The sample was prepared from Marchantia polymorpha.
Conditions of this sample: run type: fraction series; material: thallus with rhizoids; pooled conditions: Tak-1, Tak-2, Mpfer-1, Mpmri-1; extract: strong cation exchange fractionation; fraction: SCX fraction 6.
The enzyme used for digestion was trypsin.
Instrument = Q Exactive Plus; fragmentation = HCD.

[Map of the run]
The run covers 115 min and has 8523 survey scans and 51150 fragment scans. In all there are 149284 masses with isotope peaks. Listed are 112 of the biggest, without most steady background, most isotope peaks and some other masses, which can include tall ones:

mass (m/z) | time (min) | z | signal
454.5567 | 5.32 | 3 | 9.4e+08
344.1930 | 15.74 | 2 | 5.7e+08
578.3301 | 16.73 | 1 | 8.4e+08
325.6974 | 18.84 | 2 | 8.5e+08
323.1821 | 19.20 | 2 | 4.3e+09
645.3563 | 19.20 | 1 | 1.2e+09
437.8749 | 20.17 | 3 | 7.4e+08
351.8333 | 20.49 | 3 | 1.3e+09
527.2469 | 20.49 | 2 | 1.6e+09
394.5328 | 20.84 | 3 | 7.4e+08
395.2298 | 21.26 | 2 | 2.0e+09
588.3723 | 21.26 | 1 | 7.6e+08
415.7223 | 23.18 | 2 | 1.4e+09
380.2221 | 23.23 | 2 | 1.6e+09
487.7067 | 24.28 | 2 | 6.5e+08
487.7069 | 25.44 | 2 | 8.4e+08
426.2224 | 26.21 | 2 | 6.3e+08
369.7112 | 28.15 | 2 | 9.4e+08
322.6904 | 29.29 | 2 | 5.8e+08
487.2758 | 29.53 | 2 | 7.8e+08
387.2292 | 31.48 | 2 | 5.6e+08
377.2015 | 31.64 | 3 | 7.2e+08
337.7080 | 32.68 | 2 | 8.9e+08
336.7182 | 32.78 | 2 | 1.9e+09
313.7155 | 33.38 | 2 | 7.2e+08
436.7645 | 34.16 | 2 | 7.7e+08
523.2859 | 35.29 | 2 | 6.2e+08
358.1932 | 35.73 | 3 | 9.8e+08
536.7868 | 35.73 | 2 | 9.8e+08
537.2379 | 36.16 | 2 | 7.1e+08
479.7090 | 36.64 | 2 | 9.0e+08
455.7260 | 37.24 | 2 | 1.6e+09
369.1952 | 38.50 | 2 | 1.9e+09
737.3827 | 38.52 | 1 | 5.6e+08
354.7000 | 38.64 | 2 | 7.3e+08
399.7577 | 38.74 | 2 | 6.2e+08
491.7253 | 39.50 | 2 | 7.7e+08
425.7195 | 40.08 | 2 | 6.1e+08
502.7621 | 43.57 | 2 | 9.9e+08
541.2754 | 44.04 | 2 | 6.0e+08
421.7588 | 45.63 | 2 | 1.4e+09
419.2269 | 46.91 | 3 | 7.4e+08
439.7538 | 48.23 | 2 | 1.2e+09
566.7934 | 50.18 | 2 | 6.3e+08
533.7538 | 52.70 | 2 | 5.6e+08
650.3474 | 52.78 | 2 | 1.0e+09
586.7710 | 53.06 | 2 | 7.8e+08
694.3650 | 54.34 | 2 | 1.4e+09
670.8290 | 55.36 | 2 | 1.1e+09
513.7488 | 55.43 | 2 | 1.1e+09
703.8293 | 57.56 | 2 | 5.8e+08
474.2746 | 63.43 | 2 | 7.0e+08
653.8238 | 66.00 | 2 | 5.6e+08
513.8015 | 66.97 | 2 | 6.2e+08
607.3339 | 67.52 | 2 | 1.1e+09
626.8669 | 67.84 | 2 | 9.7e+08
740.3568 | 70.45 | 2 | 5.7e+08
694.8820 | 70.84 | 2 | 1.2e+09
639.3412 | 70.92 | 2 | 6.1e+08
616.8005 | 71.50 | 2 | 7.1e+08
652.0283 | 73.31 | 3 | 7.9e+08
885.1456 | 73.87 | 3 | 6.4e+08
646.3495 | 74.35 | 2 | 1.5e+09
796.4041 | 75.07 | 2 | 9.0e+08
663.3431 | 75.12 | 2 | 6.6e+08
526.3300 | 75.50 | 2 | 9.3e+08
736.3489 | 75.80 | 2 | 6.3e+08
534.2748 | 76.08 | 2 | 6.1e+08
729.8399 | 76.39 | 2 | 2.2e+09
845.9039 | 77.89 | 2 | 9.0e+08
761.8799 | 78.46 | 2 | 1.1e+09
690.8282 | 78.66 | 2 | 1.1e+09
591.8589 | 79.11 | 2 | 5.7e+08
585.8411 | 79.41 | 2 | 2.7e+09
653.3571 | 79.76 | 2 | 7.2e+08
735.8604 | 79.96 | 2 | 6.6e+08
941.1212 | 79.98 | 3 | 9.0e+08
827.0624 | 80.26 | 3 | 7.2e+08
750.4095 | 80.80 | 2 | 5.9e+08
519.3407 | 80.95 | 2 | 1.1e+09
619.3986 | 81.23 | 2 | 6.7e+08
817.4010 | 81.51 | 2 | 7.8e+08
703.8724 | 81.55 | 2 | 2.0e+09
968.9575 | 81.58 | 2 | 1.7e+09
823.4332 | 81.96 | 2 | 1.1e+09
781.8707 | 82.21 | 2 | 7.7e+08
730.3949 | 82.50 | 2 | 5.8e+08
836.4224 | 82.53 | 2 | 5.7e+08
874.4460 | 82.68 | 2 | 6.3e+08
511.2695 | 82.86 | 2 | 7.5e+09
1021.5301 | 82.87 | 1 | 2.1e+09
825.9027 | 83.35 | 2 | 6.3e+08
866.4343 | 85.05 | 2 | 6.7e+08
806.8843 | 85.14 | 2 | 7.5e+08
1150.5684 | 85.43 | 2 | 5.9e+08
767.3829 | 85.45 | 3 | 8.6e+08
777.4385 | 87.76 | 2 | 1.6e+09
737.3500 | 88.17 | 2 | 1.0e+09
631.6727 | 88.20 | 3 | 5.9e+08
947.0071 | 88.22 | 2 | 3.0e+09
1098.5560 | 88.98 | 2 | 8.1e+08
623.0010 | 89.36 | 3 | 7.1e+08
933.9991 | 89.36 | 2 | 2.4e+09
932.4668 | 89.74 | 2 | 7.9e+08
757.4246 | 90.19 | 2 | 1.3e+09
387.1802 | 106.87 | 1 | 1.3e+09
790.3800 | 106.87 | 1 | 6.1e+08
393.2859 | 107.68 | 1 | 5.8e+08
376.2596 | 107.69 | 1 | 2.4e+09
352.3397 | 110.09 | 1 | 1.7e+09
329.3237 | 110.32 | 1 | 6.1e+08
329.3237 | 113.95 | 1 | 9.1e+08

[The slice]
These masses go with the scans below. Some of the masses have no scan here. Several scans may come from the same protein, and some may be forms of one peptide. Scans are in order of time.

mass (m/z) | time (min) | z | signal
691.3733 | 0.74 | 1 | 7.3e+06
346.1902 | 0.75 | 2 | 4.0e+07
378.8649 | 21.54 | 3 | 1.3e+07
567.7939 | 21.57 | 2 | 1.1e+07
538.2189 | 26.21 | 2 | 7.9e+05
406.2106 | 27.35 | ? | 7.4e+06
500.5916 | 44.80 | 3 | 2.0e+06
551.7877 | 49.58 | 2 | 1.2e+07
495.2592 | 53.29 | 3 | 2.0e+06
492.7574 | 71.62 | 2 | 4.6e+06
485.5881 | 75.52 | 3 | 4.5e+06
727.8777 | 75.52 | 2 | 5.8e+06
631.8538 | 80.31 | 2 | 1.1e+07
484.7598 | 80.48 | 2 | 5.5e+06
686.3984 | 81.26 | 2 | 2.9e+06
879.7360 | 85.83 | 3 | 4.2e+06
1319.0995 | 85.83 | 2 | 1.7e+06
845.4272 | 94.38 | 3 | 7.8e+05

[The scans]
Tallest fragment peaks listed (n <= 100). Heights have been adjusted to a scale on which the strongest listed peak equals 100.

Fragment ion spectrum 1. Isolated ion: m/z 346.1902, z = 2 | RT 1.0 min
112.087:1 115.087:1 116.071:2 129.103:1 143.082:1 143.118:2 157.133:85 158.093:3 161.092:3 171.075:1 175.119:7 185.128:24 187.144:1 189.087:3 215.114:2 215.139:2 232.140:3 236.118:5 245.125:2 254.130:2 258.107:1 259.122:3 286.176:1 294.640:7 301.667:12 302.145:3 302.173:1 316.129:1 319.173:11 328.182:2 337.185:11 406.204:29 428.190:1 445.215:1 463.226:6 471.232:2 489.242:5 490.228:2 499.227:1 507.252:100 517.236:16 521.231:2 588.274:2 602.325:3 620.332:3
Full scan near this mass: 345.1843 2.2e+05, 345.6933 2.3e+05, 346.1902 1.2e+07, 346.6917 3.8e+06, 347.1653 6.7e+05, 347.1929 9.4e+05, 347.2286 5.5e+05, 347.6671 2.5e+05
Assignment: ALTSSGR
Conf.: 99%
From: Fructose-1,6-bisphosphatase, cytosolic (AXG93_4491s1030, A0A176WS00)
Explained peaks: y1 = 175.119, y2 = 232.140, y3 = 319.173, y4 = 406.204, y5 = 507.252, y5++ = 254.130, y6 = 620.332, b2 = 185.128, b3 = 286.176, y1-NH3 = 158.093, y2-NH3 = 215.114, y3-NH3 = 302.145, y5-H2O = 489.242, y5-NH3 = 490.228, y5-H2O++ = 245.125, y6-H2O = 602.325, y6-H2O++ = 301.667, a2 = 157.133, p-H2O++ = 337.185, internal TS-CO = 161.092, internal TS-H2O = 171.075, internal LT-CO = 187.144, internal TS = 189.087, internal LT = 215.139, internal LTS = 302.173, imm. R-NH3 = 112.087

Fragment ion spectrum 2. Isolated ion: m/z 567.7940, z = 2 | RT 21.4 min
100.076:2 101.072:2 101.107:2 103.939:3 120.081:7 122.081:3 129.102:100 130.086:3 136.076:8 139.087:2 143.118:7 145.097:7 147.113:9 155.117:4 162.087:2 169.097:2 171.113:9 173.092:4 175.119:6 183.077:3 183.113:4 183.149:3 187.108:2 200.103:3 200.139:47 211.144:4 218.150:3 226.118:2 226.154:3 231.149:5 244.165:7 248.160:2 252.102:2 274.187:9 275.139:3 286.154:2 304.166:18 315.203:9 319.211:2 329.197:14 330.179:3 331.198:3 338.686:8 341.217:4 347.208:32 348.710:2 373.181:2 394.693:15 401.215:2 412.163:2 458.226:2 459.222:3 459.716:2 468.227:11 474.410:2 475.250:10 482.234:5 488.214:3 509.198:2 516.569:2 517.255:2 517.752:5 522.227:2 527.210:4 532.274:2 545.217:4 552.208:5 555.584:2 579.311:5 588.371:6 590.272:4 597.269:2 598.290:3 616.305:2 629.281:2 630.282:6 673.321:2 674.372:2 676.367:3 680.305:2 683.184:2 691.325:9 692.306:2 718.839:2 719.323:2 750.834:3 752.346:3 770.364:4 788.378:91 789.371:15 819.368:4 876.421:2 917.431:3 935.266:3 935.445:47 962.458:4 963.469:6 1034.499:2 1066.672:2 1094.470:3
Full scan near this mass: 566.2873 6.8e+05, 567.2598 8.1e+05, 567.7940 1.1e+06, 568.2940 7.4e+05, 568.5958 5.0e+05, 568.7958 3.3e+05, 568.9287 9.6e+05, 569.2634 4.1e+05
Assignment: AKFPTDGSSPK
Conf.: 99%
From: Fructose-1,6-bisphosphatase, cytosolic (AXG93_4491s1030, A0A176WS00)
Explained peaks: y1 = 147.113, y2 = 244.165, y3 = 331.198, y5 = 475.250, y6 = 590.272, y7 = 691.325, y8 = 788.378, y8++ = 394.693, y9 = 935.445, y9++ = 468.227, y10++ = 532.274, b2 = 200.139, b3 = 347.208, y1-H2O = 129.102, y1-NH3 = 130.086, y2-H2O = 226.154, y5-NH3 = 458.226, y7-H2O = 673.321, y8-H2O = 770.364, y9-H2O = 917.431, y9-H2O++ = 459.222, y9-NH3++ = 459.716, b2-NH3 = 183.113, b3-H2O = 329.197, b3-NH3 = 330.179, a3 = 319.211, internal PTDGSS = 545.217, imm. K = 101.107, imm. F = 120.081

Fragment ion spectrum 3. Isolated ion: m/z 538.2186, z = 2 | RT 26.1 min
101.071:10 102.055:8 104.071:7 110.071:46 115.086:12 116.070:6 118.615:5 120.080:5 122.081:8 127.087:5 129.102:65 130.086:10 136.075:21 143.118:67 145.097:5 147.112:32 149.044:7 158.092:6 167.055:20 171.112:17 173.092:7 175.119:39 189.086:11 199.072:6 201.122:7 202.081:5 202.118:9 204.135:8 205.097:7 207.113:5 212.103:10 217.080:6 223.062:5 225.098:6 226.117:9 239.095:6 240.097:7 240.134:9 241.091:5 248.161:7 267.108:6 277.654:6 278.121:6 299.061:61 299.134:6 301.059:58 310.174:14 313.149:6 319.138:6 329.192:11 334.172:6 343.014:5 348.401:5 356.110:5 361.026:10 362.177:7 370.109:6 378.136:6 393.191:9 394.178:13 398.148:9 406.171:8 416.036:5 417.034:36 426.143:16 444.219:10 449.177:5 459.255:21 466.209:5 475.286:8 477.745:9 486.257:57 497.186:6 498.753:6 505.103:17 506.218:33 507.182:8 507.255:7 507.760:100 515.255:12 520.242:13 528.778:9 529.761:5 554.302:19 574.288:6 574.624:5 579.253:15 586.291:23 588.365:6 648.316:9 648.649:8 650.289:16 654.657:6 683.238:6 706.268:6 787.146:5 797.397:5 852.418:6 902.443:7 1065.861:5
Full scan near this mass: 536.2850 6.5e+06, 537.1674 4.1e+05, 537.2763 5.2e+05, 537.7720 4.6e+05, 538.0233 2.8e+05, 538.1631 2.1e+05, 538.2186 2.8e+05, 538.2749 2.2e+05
Assignment: [Acetyl]-MDHAADAM[Oxidation]R
Conf.: 90%
From: Fructose-1,6-bisphosphatase, cytosolic (AXG93_4491s1030, A0A176WS00)
Explained peaks: y1 = 175.119, y3 = 393.191, y5 = 579.253, y6 = 650.289, y7++ = 394.178, b3 = 426.143, b4 = 497.186, b6 = 683.238, y1-NH3 = 158.092, y3-CH4SO = 329.192, y4-CH4SO = 444.219, y5-CH4SO = 515.255, y6-CH4SO = 586.291, y7-CH4SO++ = 362.177, a3 = 398.148, p-CH4SO++ = 506.218, imm. H = 110.071

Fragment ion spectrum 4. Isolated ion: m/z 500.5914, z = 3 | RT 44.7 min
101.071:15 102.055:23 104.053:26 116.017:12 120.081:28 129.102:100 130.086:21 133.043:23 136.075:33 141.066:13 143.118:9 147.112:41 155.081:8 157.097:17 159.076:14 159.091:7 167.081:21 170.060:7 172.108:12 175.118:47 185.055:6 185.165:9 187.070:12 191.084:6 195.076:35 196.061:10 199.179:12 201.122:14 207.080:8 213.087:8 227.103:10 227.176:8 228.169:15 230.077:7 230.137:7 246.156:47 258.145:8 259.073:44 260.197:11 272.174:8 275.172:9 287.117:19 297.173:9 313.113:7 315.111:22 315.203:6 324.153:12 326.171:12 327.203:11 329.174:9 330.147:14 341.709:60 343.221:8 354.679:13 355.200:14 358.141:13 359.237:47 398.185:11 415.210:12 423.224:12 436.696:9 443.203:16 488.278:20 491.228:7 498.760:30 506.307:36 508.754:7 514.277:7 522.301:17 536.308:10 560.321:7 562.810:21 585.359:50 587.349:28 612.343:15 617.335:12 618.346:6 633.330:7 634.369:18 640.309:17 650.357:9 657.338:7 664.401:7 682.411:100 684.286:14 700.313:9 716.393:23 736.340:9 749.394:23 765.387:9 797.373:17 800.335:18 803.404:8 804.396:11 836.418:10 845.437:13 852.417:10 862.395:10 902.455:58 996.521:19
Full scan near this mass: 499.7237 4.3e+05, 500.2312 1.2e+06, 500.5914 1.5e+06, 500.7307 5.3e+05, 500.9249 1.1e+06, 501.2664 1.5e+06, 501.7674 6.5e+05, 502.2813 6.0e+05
Assignment: EM[Oxidation]VKPGC[Carbamidomethyl]PPEVLK
Conf.: 99%
From: Probable ATP-dependent 6-phosphofructokinase (AXG93_2528s1340, A0A176WNN5)
Explained peaks: y1 = 147.112, y2 = 260.197, y5 = 585.359, y6 = 682.411, y6++ = 341.709, y9 = 996.521, y9++ = 498.760, y10++ = 562.810, y11++ = 612.343, y1-H2O = 129.102, y1-NH3 = 130.086, y6-H2O = 664.401, b2-CH4SO = 213.087, b2-H2O = 259.073, b3-H2O = 358.141, b6-H2O = 640.309, b7-H2O = 800.335, a1 = 102.055, internal PGC[Carbamidomethyl] = 315.111, internal PPE = 324.153, internal PEV = 326.171, internal PPEV = 423.224, internal KPGC[Carbamidomethyl] = 443.203, internal PPEVL = 536.308, imm. M = 104.053, imm. C(cam) = 133.043
Likely co-fragmented peptide: VGEEVEALR [z=2] - b2 = 157.097, y1 = 175.118, y3 = 359.237, y4 = 488.278, y5 = 587.349, y6 = 716.393, y7 = 845.437, y8 = 902.455

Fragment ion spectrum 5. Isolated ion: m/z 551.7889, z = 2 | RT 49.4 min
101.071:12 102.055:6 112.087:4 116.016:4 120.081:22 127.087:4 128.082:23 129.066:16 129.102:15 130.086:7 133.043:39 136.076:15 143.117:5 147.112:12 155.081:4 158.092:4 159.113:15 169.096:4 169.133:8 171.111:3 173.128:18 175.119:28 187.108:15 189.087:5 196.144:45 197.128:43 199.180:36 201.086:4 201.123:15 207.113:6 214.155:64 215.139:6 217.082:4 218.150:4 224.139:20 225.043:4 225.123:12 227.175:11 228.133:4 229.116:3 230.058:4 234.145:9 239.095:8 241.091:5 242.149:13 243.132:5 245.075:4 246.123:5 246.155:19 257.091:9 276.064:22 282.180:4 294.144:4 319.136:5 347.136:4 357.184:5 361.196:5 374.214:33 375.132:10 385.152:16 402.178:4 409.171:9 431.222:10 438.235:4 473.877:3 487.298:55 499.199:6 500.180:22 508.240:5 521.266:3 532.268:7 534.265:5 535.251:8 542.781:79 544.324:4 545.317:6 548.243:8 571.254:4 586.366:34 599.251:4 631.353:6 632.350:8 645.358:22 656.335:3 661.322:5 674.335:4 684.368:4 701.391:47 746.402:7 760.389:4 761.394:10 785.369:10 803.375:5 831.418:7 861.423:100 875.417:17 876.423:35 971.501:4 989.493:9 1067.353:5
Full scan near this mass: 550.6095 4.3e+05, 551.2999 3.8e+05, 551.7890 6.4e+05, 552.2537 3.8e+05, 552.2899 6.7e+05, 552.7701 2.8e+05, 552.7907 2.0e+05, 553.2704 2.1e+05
Assignment: QIC[Carbamidomethyl]DVIQAR
Conf.: 99%
From: Probable ATP-dependent 6-phosphofructokinase (AXG93_2528s1340, A0A176WNN5)
Explained peaks: y1 = 175.119, y2 = 246.155, y3 = 374.214, y4 = 487.298, y5 = 586.366, y6 = 701.391, y7 = 861.423, b2 = 242.149, b3 = 402.178, y1-NH3 = 158.092, y3-NH3 = 357.184, y6-NH3 = 684.368, b2-H2O = 224.139, b2-NH3 = 225.123, b3-NH3 = 385.152, b4-H2O = 499.199, b4-NH3 = 500.180, b5-NH3 = 599.251, a1 = 101.071, a2 = 214.155, p-H2O++ = 542.781, internal C[Carbamidomethyl]D = 276.064, internal C[Carbamidomethyl]DV = 375.132, imm. R-NH3 = 112.087, imm. C(cam) = 133.043

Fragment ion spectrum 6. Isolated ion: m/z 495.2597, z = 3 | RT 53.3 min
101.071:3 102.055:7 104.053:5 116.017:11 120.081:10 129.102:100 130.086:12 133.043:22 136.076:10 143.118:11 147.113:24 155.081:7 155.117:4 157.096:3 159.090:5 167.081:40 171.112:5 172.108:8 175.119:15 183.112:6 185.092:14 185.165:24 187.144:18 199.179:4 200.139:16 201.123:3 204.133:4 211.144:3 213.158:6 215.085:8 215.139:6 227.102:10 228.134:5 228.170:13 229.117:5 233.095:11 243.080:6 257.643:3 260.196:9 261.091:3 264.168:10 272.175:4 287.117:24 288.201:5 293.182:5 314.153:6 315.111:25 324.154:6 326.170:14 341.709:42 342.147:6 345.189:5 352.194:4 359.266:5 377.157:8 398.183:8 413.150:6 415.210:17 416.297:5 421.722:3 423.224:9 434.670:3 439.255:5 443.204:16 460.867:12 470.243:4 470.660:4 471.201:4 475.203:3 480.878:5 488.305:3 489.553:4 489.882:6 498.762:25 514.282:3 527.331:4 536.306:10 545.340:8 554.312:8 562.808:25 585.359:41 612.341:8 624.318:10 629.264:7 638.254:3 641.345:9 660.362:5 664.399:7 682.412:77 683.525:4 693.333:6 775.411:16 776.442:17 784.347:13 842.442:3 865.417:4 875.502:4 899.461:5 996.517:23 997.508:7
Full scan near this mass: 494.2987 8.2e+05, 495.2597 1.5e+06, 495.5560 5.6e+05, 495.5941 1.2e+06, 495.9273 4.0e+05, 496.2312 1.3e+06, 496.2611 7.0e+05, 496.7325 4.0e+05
Relative to scan 4, this peptide measures about 16.00 Da lighter. Shared peaks include that scan's y2, y5, y6, y6++, y9, y9++, y10++ and y11++.
Assignment: EMVKPGC[Carbamidomethyl]PPEVLK
Conf.: 99%
From: Probable ATP-dependent 6-phosphofructokinase (AXG93_2528s1340, A0A176WNN5)
Explained peaks: y1 = 147.113, y2 = 260.196, y3 = 359.266, y4 = 488.305, y5 = 585.359, y5++ = 293.182, y6 = 682.412, y6++ = 341.709, y7 = 842.442, y7++ = 421.722, y8 = 899.461, y9 = 996.517, y9++ = 498.762, y10++ = 562.808, y11++ = 612.341, b2 = 261.091, y1-H2O = 129.102, y1-NH3 = 130.086, y6-H2O = 664.399, b2-H2O = 243.080, b3-H2O = 342.147, b4-H2O = 470.243, b6-H2O = 624.318, b7-H2O = 784.347, a1 = 102.055, a2 = 233.095, internal PGC[Carbamidomethyl] = 315.111, internal PPE = 324.154, internal PEV = 326.170, internal PPEV = 423.224, internal PEVL = 439.255, internal KPGC[Carbamidomethyl] = 443.204, internal PPEVL = 536.306, internal PGC[Carbamidomethyl]PPE = 638.254, imm. M = 104.053, imm. C(cam) = 133.043

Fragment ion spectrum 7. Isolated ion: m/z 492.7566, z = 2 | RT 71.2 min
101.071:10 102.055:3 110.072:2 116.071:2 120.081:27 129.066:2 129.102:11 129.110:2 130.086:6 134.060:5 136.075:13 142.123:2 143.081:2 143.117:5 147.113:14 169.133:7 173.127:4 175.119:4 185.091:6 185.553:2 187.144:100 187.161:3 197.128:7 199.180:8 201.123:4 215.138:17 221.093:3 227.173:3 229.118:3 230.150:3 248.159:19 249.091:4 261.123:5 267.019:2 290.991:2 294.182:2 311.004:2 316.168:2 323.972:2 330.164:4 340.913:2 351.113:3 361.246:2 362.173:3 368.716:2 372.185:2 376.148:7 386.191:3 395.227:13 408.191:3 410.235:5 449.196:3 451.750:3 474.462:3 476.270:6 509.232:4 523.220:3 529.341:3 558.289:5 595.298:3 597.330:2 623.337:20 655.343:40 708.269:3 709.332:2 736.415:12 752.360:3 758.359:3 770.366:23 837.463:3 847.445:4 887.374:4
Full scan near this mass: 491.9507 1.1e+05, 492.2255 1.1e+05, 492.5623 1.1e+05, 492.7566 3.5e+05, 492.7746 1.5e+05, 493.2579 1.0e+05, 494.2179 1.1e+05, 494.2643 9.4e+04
Assignment: M[Oxidation]TLFDITK
Conf.: 99%
From: Probable ATP-dependent 6-phosphofructokinase (AXG93_2528s1340, A0A176WNN5)
Explained peaks: y1 = 147.113, y2 = 248.159, y3 = 361.246, y4 = 476.270, y5 = 623.337, y6 = 736.415, y6++ = 368.716, y7 = 837.463, b2 = 249.091, b3 = 362.173, y1-H2O = 129.102, y1-NH3 = 130.086, y2-H2O = 230.150, y7-H2O++ = 410.235, b2-CH4SO = 185.091, a2 = 221.093, internal DIT = 330.164, imm. F = 120.081

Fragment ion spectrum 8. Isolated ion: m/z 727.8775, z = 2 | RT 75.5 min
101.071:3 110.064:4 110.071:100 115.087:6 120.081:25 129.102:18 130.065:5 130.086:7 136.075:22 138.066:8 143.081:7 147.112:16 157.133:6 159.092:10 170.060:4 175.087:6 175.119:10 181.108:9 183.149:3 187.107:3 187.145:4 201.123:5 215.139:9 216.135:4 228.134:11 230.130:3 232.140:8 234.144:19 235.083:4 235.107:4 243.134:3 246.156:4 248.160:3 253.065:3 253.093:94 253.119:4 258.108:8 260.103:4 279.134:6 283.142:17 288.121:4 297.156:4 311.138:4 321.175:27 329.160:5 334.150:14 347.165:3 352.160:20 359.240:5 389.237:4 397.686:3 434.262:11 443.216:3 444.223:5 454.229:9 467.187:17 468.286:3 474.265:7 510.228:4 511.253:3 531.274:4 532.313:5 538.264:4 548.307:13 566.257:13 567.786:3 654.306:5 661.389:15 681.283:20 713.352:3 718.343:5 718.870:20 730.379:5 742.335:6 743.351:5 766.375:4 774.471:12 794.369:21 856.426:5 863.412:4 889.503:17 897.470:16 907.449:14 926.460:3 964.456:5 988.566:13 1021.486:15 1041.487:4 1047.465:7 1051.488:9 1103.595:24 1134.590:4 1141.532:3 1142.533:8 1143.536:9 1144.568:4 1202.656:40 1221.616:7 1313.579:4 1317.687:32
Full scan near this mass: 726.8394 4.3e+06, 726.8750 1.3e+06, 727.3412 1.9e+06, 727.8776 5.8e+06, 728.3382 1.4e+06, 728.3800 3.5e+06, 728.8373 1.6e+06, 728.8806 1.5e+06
Assignment: HDVDVDILNLSSK
Conf.: 99%
From: Probable ATP-dependent 6-phosphofructokinase (AXG93_2528s1340, A0A176WNN5)
Explained peaks: y1 = 147.112, y2 = 234.144, y3 = 321.175, y4 = 434.262, y5 = 548.307, y6 = 661.389, y7 = 774.471, y8 = 889.503, y9 = 988.566, y10 = 1103.595, y11 = 1202.656, y12 = 1317.687, b2 = 253.093, b3 = 352.160, b4 = 467.187, b5 = 566.257, b6 = 681.283, b7 = 794.369, b7++ = 397.686, b8 = 907.449, b8++ = 454.229, b9 = 1021.486, b9++ = 511.253, b10 = 1134.590, b10++ = 567.786, b11 = 1221.616, y1-H2O = 129.102, y1-NH3 = 130.086, y2-H2O = 216.135, y5-NH3 = 531.274, b2-H2O = 235.083, b3-H2O = 334.150, a5 = 538.264, a7 = 766.375, p-H2O++ = 718.870, internal LS = 201.123, internal LN = 228.134, internal DVDI = 443.216, imm. H = 110.071

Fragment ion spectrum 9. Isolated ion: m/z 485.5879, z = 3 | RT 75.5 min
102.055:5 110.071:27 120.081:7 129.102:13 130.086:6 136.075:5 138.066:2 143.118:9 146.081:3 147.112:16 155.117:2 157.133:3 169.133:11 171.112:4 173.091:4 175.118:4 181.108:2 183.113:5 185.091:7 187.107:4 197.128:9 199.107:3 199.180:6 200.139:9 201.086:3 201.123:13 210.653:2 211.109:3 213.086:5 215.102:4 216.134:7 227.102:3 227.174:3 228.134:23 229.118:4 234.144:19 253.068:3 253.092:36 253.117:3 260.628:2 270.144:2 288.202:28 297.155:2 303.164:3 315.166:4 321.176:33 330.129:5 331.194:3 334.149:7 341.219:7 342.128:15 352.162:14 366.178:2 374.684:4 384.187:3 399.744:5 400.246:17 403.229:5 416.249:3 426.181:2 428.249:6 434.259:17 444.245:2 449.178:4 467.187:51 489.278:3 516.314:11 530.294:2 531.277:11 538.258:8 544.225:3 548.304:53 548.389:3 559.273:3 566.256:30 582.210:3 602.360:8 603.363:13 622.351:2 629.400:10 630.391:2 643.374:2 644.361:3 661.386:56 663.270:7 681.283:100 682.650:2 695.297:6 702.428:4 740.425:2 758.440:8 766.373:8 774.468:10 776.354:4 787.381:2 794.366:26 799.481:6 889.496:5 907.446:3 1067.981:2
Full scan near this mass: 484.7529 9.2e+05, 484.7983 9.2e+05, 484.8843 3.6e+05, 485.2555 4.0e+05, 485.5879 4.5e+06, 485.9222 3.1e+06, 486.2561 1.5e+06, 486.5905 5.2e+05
Same neutral mass as scan 8, at another charge and at about the same time. The peaks in common include that scan's y1, y2, y3, y4, y5, y6, y7 and y8.
Assignment: HDVDVDILNLSSK
Conf.: 99%
From: Probable ATP-dependent 6-phosphofructokinase (AXG93_2528s1340, A0A176WNN5)
Explained peaks: y1 = 147.112, y2 = 234.144, y3 = 321.176, y4 = 434.259, y5 = 548.304, y6 = 661.386, y6++ = 331.194, y7 = 774.468, y8 = 889.496, b2 = 253.092, b3 = 352.162, b4 = 467.187, b5 = 566.256, b6 = 681.283, b7 = 794.366, b8 = 907.446, y1-H2O = 129.102, y1-NH3 = 130.086, y2-H2O = 216.134, y3-H2O = 303.164, y4-H2O = 416.249, y5-H2O = 530.294, y5-NH3 = 531.277, y6-H2O = 643.374, y6-NH3 = 644.361, b3-H2O = 334.149, b4-H2O = 449.178, b6-H2O = 663.270, b7-H2O = 776.354, b10-NH3++ = 559.273, a5 = 538.258, a7 = 766.373, internal LS-H2O = 183.113, internal DV-CO = 187.107, internal IL-CO = 199.180, internal LN-CO = 200.139, internal LS = 201.123, internal DV = 215.102, internal IL = 227.174, internal LN = 228.134, internal DI = 229.118, internal NLS-H2O = 297.155, internal NLS = 315.166, internal DVD = 330.129, internal ILN = 341.219, internal LNLS = 428.249, imm. H = 110.071

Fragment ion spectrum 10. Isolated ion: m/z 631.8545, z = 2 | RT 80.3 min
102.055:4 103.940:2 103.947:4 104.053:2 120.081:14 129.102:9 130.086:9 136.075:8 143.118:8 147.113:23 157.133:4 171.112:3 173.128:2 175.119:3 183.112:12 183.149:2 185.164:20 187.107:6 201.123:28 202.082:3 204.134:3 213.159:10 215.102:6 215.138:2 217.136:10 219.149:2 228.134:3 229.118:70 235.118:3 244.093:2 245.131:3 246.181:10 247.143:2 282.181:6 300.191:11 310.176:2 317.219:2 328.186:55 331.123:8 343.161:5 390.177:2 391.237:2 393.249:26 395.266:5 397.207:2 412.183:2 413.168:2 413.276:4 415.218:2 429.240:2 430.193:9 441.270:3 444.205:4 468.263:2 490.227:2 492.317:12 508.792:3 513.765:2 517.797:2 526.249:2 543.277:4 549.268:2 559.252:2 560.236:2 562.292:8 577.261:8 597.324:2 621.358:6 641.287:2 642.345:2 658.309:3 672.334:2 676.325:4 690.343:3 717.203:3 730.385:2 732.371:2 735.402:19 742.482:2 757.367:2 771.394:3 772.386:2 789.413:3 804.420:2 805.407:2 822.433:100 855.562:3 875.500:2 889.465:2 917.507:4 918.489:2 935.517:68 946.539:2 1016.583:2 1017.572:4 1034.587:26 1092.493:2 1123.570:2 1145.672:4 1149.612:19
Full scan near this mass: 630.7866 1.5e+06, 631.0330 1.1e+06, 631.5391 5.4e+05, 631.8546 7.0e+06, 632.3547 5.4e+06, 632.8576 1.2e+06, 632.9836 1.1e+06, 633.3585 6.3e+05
Assignment: LDVLSNEVFVK
Conf.: 99%
From: Fructose-1,6-bisphosphatase, cytosolic (AXG93_4491s1030, A0A176WS00)
Explained peaks: y1 = 147.113, y2 = 246.181, y3 = 393.249, y4 = 492.317, y5 = 621.358, y6 = 735.402, y7 = 822.433, y8 = 935.517, y8++ = 468.263, y9 = 1034.587, y9++ = 517.797, y10 = 1149.612, b2 = 229.118, b3 = 328.186, b4 = 441.270, b6 = 642.345, b7 = 771.394, y1-H2O = 129.102, y1-NH3 = 130.086, y7-H2O = 804.420, y7-NH3 = 805.407, y8-H2O = 917.507, y8-NH3 = 918.489, y9-H2O = 1016.583, y9-H2O++ = 508.792, b3-H2O = 310.176, a2 = 201.123, a3 = 300.191, a4 = 413.276, internal VL-CO = 185.164, internal DV-CO = 187.107, internal SN = 202.082, internal VL = 213.159, internal DV = 215.102, internal VF-CO = 219.149, internal NE = 244.093, internal VF = 247.143, internal SNE = 331.123, internal NEV = 343.161, internal DVLS = 415.218, internal SNEV = 430.193, internal LSNE = 444.205, internal NEVF = 490.227, imm. E = 102.055, imm. F = 120.081

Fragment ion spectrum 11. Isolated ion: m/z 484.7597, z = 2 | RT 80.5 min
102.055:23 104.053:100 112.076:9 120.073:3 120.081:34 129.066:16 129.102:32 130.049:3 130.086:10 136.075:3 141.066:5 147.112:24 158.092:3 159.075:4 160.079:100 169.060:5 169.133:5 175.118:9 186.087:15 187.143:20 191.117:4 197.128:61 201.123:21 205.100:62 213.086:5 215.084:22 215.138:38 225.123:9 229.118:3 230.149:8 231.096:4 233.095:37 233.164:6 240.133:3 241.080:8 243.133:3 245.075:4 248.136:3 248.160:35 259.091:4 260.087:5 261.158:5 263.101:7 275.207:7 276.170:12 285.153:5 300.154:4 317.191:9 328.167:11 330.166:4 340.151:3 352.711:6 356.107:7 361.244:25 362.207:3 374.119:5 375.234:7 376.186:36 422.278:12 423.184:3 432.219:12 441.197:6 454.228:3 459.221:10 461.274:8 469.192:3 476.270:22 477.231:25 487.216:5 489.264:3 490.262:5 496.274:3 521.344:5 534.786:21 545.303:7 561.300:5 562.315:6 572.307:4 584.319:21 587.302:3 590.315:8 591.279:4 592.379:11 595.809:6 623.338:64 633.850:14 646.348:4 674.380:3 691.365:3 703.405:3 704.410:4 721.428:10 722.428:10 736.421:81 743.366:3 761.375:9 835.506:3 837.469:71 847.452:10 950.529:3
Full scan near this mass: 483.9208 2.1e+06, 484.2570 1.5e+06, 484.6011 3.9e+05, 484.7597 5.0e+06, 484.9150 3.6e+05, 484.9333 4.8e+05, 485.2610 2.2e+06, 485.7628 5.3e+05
Relative to scan 7, the neutral mass is about 15.99 Da lighter. The peaks in common include scan 7's y1, y2, y3, y4, y5, y6 and y7. Moved by the same mass: scan 7's b2 to 233.095.
Assignment: MTLFDITK
Conf.: 99%
From: Probable ATP-dependent 6-phosphofructokinase (AXG93_2528s1340, A0A176WNN5)
Explained peaks: y1 = 147.112, y2 = 248.160, y3 = 361.244, y4 = 476.270, y5 = 623.338, y6 = 736.421, y7 = 837.469, b2 = 233.095, y1-H2O = 129.102, y1-NH3 = 130.086, y2-H2O = 230.149, b2-H2O = 215.084, b3-H2O = 328.167, a2 = 205.100, internal TL-CO = 187.143, internal TL-H2O = 197.128, internal DI-CO = 201.123, internal TL = 215.138, internal DI = 229.118, internal LF-CO = 233.164, internal LF = 261.158, internal FD = 263.101, internal DIT = 330.166, internal TLF = 362.207, internal LFD = 376.186, internal TLFD = 477.231, imm. M = 104.053, imm. F = 120.081
Likely co-fragmented peptide: EIEEDIEAVFKK [z=3] - b2 = 243.133, y2 = 275.207, y3 = 422.278, y4 = 521.344, y5 = 592.379, y6 = 721.428

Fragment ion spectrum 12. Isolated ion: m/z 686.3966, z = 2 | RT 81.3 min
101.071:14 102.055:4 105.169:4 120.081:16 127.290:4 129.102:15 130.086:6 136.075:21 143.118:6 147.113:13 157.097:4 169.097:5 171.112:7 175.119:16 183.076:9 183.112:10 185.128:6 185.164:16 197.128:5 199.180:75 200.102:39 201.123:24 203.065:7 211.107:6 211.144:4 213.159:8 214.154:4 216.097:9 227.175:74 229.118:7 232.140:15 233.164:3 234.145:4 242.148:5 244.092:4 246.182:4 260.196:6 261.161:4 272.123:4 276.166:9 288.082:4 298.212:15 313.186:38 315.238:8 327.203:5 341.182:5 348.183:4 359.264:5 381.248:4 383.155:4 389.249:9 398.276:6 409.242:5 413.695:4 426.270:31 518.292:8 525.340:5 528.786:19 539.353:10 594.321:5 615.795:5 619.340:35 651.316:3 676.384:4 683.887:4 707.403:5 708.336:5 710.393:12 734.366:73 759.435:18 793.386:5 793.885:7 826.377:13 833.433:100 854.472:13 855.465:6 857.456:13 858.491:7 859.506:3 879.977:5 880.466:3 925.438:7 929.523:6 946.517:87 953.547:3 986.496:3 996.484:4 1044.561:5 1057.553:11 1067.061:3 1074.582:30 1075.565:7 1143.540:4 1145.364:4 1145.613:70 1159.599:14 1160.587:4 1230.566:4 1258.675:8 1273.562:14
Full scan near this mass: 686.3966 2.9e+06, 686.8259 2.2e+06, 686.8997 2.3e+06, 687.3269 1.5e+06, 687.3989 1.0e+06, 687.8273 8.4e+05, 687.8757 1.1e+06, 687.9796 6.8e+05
Assignment: LLAQLVDTEITR
Conf.: 99%
From: Probable ATP-dependent 6-phosphofructokinase (AXG93_2528s1340, A0A176WNN5)
Explained peaks: y1 = 175.119, y2 = 276.166, y3 = 389.249, y4 = 518.292, y5 = 619.340, y6 = 734.366, y7 = 833.433, y8 = 946.517, y9 = 1074.582, y10 = 1145.613, b2 = 227.175, b3 = 298.212, b4 = 426.270, b5 = 539.353, y9-NH3 = 1057.553, y9-H2O++ = 528.786, b4-NH3 = 409.242, a2 = 199.180, a4 = 398.276, internal LA = 185.128, internal LV-CO = 185.164, internal AQ = 200.102, internal LV = 213.159, internal QL-CO = 214.154, internal QL = 242.148, internal LAQ = 313.186, imm. Q = 101.071, imm. E = 102.055
Likely co-fragmented peptide: VGDDEFGYMLVK [z=2] - y1 = 147.113, b2 = 157.097, y2 = 246.182, b3 = 272.123, y3 = 359.264, y6 = 710.393, y7 = 857.456, y8 = 986.496

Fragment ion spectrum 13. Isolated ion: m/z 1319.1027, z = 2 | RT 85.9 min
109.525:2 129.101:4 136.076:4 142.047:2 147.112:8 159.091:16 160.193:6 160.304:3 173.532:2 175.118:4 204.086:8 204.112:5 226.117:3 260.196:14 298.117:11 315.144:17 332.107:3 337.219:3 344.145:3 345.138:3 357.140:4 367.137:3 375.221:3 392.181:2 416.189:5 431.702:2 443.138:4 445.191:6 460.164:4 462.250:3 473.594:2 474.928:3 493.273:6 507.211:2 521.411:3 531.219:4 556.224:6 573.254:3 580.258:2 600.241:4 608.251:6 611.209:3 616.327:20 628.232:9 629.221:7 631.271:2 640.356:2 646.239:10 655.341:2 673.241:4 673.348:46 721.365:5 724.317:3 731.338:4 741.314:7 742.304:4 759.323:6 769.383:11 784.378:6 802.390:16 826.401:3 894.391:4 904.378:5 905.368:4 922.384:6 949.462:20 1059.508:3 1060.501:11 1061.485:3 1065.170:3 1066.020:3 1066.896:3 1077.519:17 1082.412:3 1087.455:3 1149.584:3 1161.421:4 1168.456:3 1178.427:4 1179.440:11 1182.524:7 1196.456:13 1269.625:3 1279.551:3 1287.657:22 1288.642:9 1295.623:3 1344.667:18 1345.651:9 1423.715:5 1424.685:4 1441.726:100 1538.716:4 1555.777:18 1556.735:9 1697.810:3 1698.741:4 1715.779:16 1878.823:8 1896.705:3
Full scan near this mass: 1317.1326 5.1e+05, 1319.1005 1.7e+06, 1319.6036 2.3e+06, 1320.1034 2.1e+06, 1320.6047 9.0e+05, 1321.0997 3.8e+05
Assignment: WQTDDLYC[Carbamidomethyl]NPGPIQFEGPGSDIK
Conf.: 99%
From: Probable ATP-dependent 6-phosphofructokinase (AXG93_2528s1340, A0A176WNN5)
Explained peaks: y1 = 147.112, y2 = 260.196, y3 = 375.221, y4 = 462.250, y6 = 616.327, y7 = 673.348, y8 = 802.390, y9 = 949.462, y10 = 1077.519, y12 = 1287.657, y13 = 1344.667, y14 = 1441.726, y14++ = 721.365, y15 = 1555.777, y16 = 1715.779, y17 = 1878.823, b2 = 315.144, b3 = 416.189, b4 = 531.219, b5 = 646.239, b6 = 759.323, b7 = 922.384, b8 = 1082.412, b9 = 1196.456, y1-H2O = 129.101, y7-H2O = 655.341, y8-H2O = 784.378, y10-H2O = 1059.508, y10-NH3 = 1060.501, y12-H2O = 1269.625, y14-H2O = 1423.715, y14-NH3 = 1424.685, y15-NH3 = 1538.716, y15-H2O++ = 769.383, y16-H2O = 1697.810, y16-NH3 = 1698.741, b2-NH3 = 298.117, b5-H2O = 628.232, b5-NH3 = 629.221, b6-H2O = 741.314, b6-NH3 = 742.304, b7-H2O = 904.378, b7-NH3 = 905.368, b9-H2O = 1178.427, b9-NH3 = 1179.440, a7 = 894.391, internal TDD = 332.107, internal DDL = 344.145, internal QTD = 345.138, internal PGSD = 357.140, internal DLY = 392.181, internal TDDL = 445.191, internal QTDD = 460.164, internal PGPIQ = 493.273, imm. Y = 136.076, imm. W = 159.091

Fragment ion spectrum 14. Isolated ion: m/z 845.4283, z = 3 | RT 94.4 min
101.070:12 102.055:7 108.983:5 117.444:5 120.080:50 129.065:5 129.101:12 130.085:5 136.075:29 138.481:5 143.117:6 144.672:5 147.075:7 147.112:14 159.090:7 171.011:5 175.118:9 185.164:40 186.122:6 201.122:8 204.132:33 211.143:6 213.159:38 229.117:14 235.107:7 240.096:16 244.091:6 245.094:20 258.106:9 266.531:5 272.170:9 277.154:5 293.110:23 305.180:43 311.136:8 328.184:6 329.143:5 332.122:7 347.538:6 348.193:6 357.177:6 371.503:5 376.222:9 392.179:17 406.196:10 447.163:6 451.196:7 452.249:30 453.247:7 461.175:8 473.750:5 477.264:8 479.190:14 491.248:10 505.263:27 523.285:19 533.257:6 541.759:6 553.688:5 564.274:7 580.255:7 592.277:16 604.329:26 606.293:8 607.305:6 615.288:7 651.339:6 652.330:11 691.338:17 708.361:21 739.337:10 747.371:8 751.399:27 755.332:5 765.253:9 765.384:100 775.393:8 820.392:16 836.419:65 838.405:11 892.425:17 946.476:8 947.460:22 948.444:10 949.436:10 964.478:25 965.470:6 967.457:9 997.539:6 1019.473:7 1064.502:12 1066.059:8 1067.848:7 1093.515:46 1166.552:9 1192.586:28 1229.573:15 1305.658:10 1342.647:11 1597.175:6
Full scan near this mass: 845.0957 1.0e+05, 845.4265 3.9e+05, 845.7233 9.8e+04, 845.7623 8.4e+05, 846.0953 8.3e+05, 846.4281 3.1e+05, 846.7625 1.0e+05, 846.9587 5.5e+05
Assignment: VLYEVFPM[Oxidation]SFLVEQAGGQAFTGK
Conf.: 99%
From: Fructose-1,6-bisphosphatase, cytosolic (AXG93_4491s1030, A0A176WS00)
Explained peaks: y1 = 147.112, y2 = 204.132, y3 = 305.180, y4 = 452.249, y5 = 523.285, y6 = 651.339, y7 = 708.361, y8 = 765.384, y9 = 836.419, y10 = 964.478, y11 = 1093.515, y12 = 1192.586, y13 = 1305.658, y17++ = 892.425, b2 = 213.159, b3 = 376.222, b4 = 505.263, b5 = 604.329, b6 = 751.399, b10 = 1229.573, b11 = 1342.647, y1-H2O = 129.101, y1-NH3 = 130.085, y2-H2O = 186.122, y7-NH3 = 691.338, y8-H2O = 747.371, y10-H2O = 946.476, y10-NH3 = 947.460, b9-H2O = 1064.502, a2 = 185.164, a4 = 477.264, internal AG = 129.065, internal EV-CO = 201.122, internal EV = 229.117, internal SF = 235.107, internal EQ-H2O = 240.096, internal PM[Oxidation] = 245.094, internal EQ = 258.106, internal LY = 277.154, internal YE = 293.110, internal EQA = 329.143, internal PM[Oxidation]S = 332.122, internal VEQ = 357.177, internal YEV = 392.179, internal LYE = 406.196, internal FPM[Oxidation]S = 479.190, internal PM[Oxidation]SFL = 592.277, imm. Q = 101.070, imm. E = 102.055, imm. F = 120.080, imm. Y = 136.075

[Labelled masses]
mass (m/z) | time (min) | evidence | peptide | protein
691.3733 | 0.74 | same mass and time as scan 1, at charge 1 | ALTSSGR | Fructose-1,6-bisphosphatase, cytosolic (A0A176WS00)
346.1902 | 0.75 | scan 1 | ALTSSGR | Fructose-1,6-bisphosphatase, cytosolic (A0A176WS00)
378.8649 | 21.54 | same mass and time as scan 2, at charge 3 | AKFPTDGSSPK | Fructose-1,6-bisphosphatase, cytosolic (A0A176WS00)
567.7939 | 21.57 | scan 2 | AKFPTDGSSPK | Fructose-1,6-bisphosphatase, cytosolic (A0A176WS00)
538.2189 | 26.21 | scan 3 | [Acetyl]-MDHAADAM[Oxidation]R | Fructose-1,6-bisphosphatase, cytosolic (A0A176WS00)
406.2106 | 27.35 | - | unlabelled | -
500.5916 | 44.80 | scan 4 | EM[Oxidation]VKPGC[Carbamidomethyl]PPEVLK | Probable ATP-dependent 6-phosphofructokinase (A0A176WNN5)
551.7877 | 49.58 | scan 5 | QIC[Carbamidomethyl]DVIQAR | Probable ATP-dependent 6-phosphofructokinase (A0A176WNN5)
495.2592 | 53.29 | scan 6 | EMVKPGC[Carbamidomethyl]PPEVLK | Probable ATP-dependent 6-phosphofructokinase (A0A176WNN5)
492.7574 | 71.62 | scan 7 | M[Oxidation]TLFDITK | Probable ATP-dependent 6-phosphofructokinase (A0A176WNN5)
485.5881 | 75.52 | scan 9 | HDVDVDILNLSSK | Probable ATP-dependent 6-phosphofructokinase (A0A176WNN5)
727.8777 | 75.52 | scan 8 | HDVDVDILNLSSK | Probable ATP-dependent 6-phosphofructokinase (A0A176WNN5)
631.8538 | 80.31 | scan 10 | LDVLSNEVFVK | Fructose-1,6-bisphosphatase, cytosolic (A0A176WS00)
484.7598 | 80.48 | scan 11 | MTLFDITK | Probable ATP-dependent 6-phosphofructokinase (A0A176WNN5)
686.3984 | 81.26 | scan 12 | LLAQLVDTEITR | Probable ATP-dependent 6-phosphofructokinase (A0A176WNN5)
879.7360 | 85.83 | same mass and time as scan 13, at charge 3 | WQTDDLYC[Carbamidomethyl]NPGPIQFEGPGSDIK | Probable ATP-dependent 6-phosphofructokinase (A0A176WNN5)
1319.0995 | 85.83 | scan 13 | WQTDDLYC[Carbamidomethyl]NPGPIQFEGPGSDIK | Probable ATP-dependent 6-phosphofructokinase (A0A176WNN5)
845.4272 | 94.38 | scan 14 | VLYEVFPM[Oxidation]SFLVEQAGGQAFTGK | Fructose-1,6-bisphosphatase, cytosolic (A0A176WS00)

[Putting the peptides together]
- Scans 1, 2, 3, 10 and 14: 5 peptides of Fructose-1,6-bisphosphatase, cytosolic (AXG93_4491s1030, A0A176WS00). These scans cover residues 1-9, 76-93, 233-243 and 280-302 of its 338 residues.
- Scans 4, 5, 6, 7, 8, 9, 11, 12 and 13: 6 peptides of Probable ATP-dependent 6-phosphofructokinase (AXG93_2528s1340, A0A176WNN5). These scans cover residues 297-313, 349-361, 401-412, 532-554 and 581-593 of its 620 residues.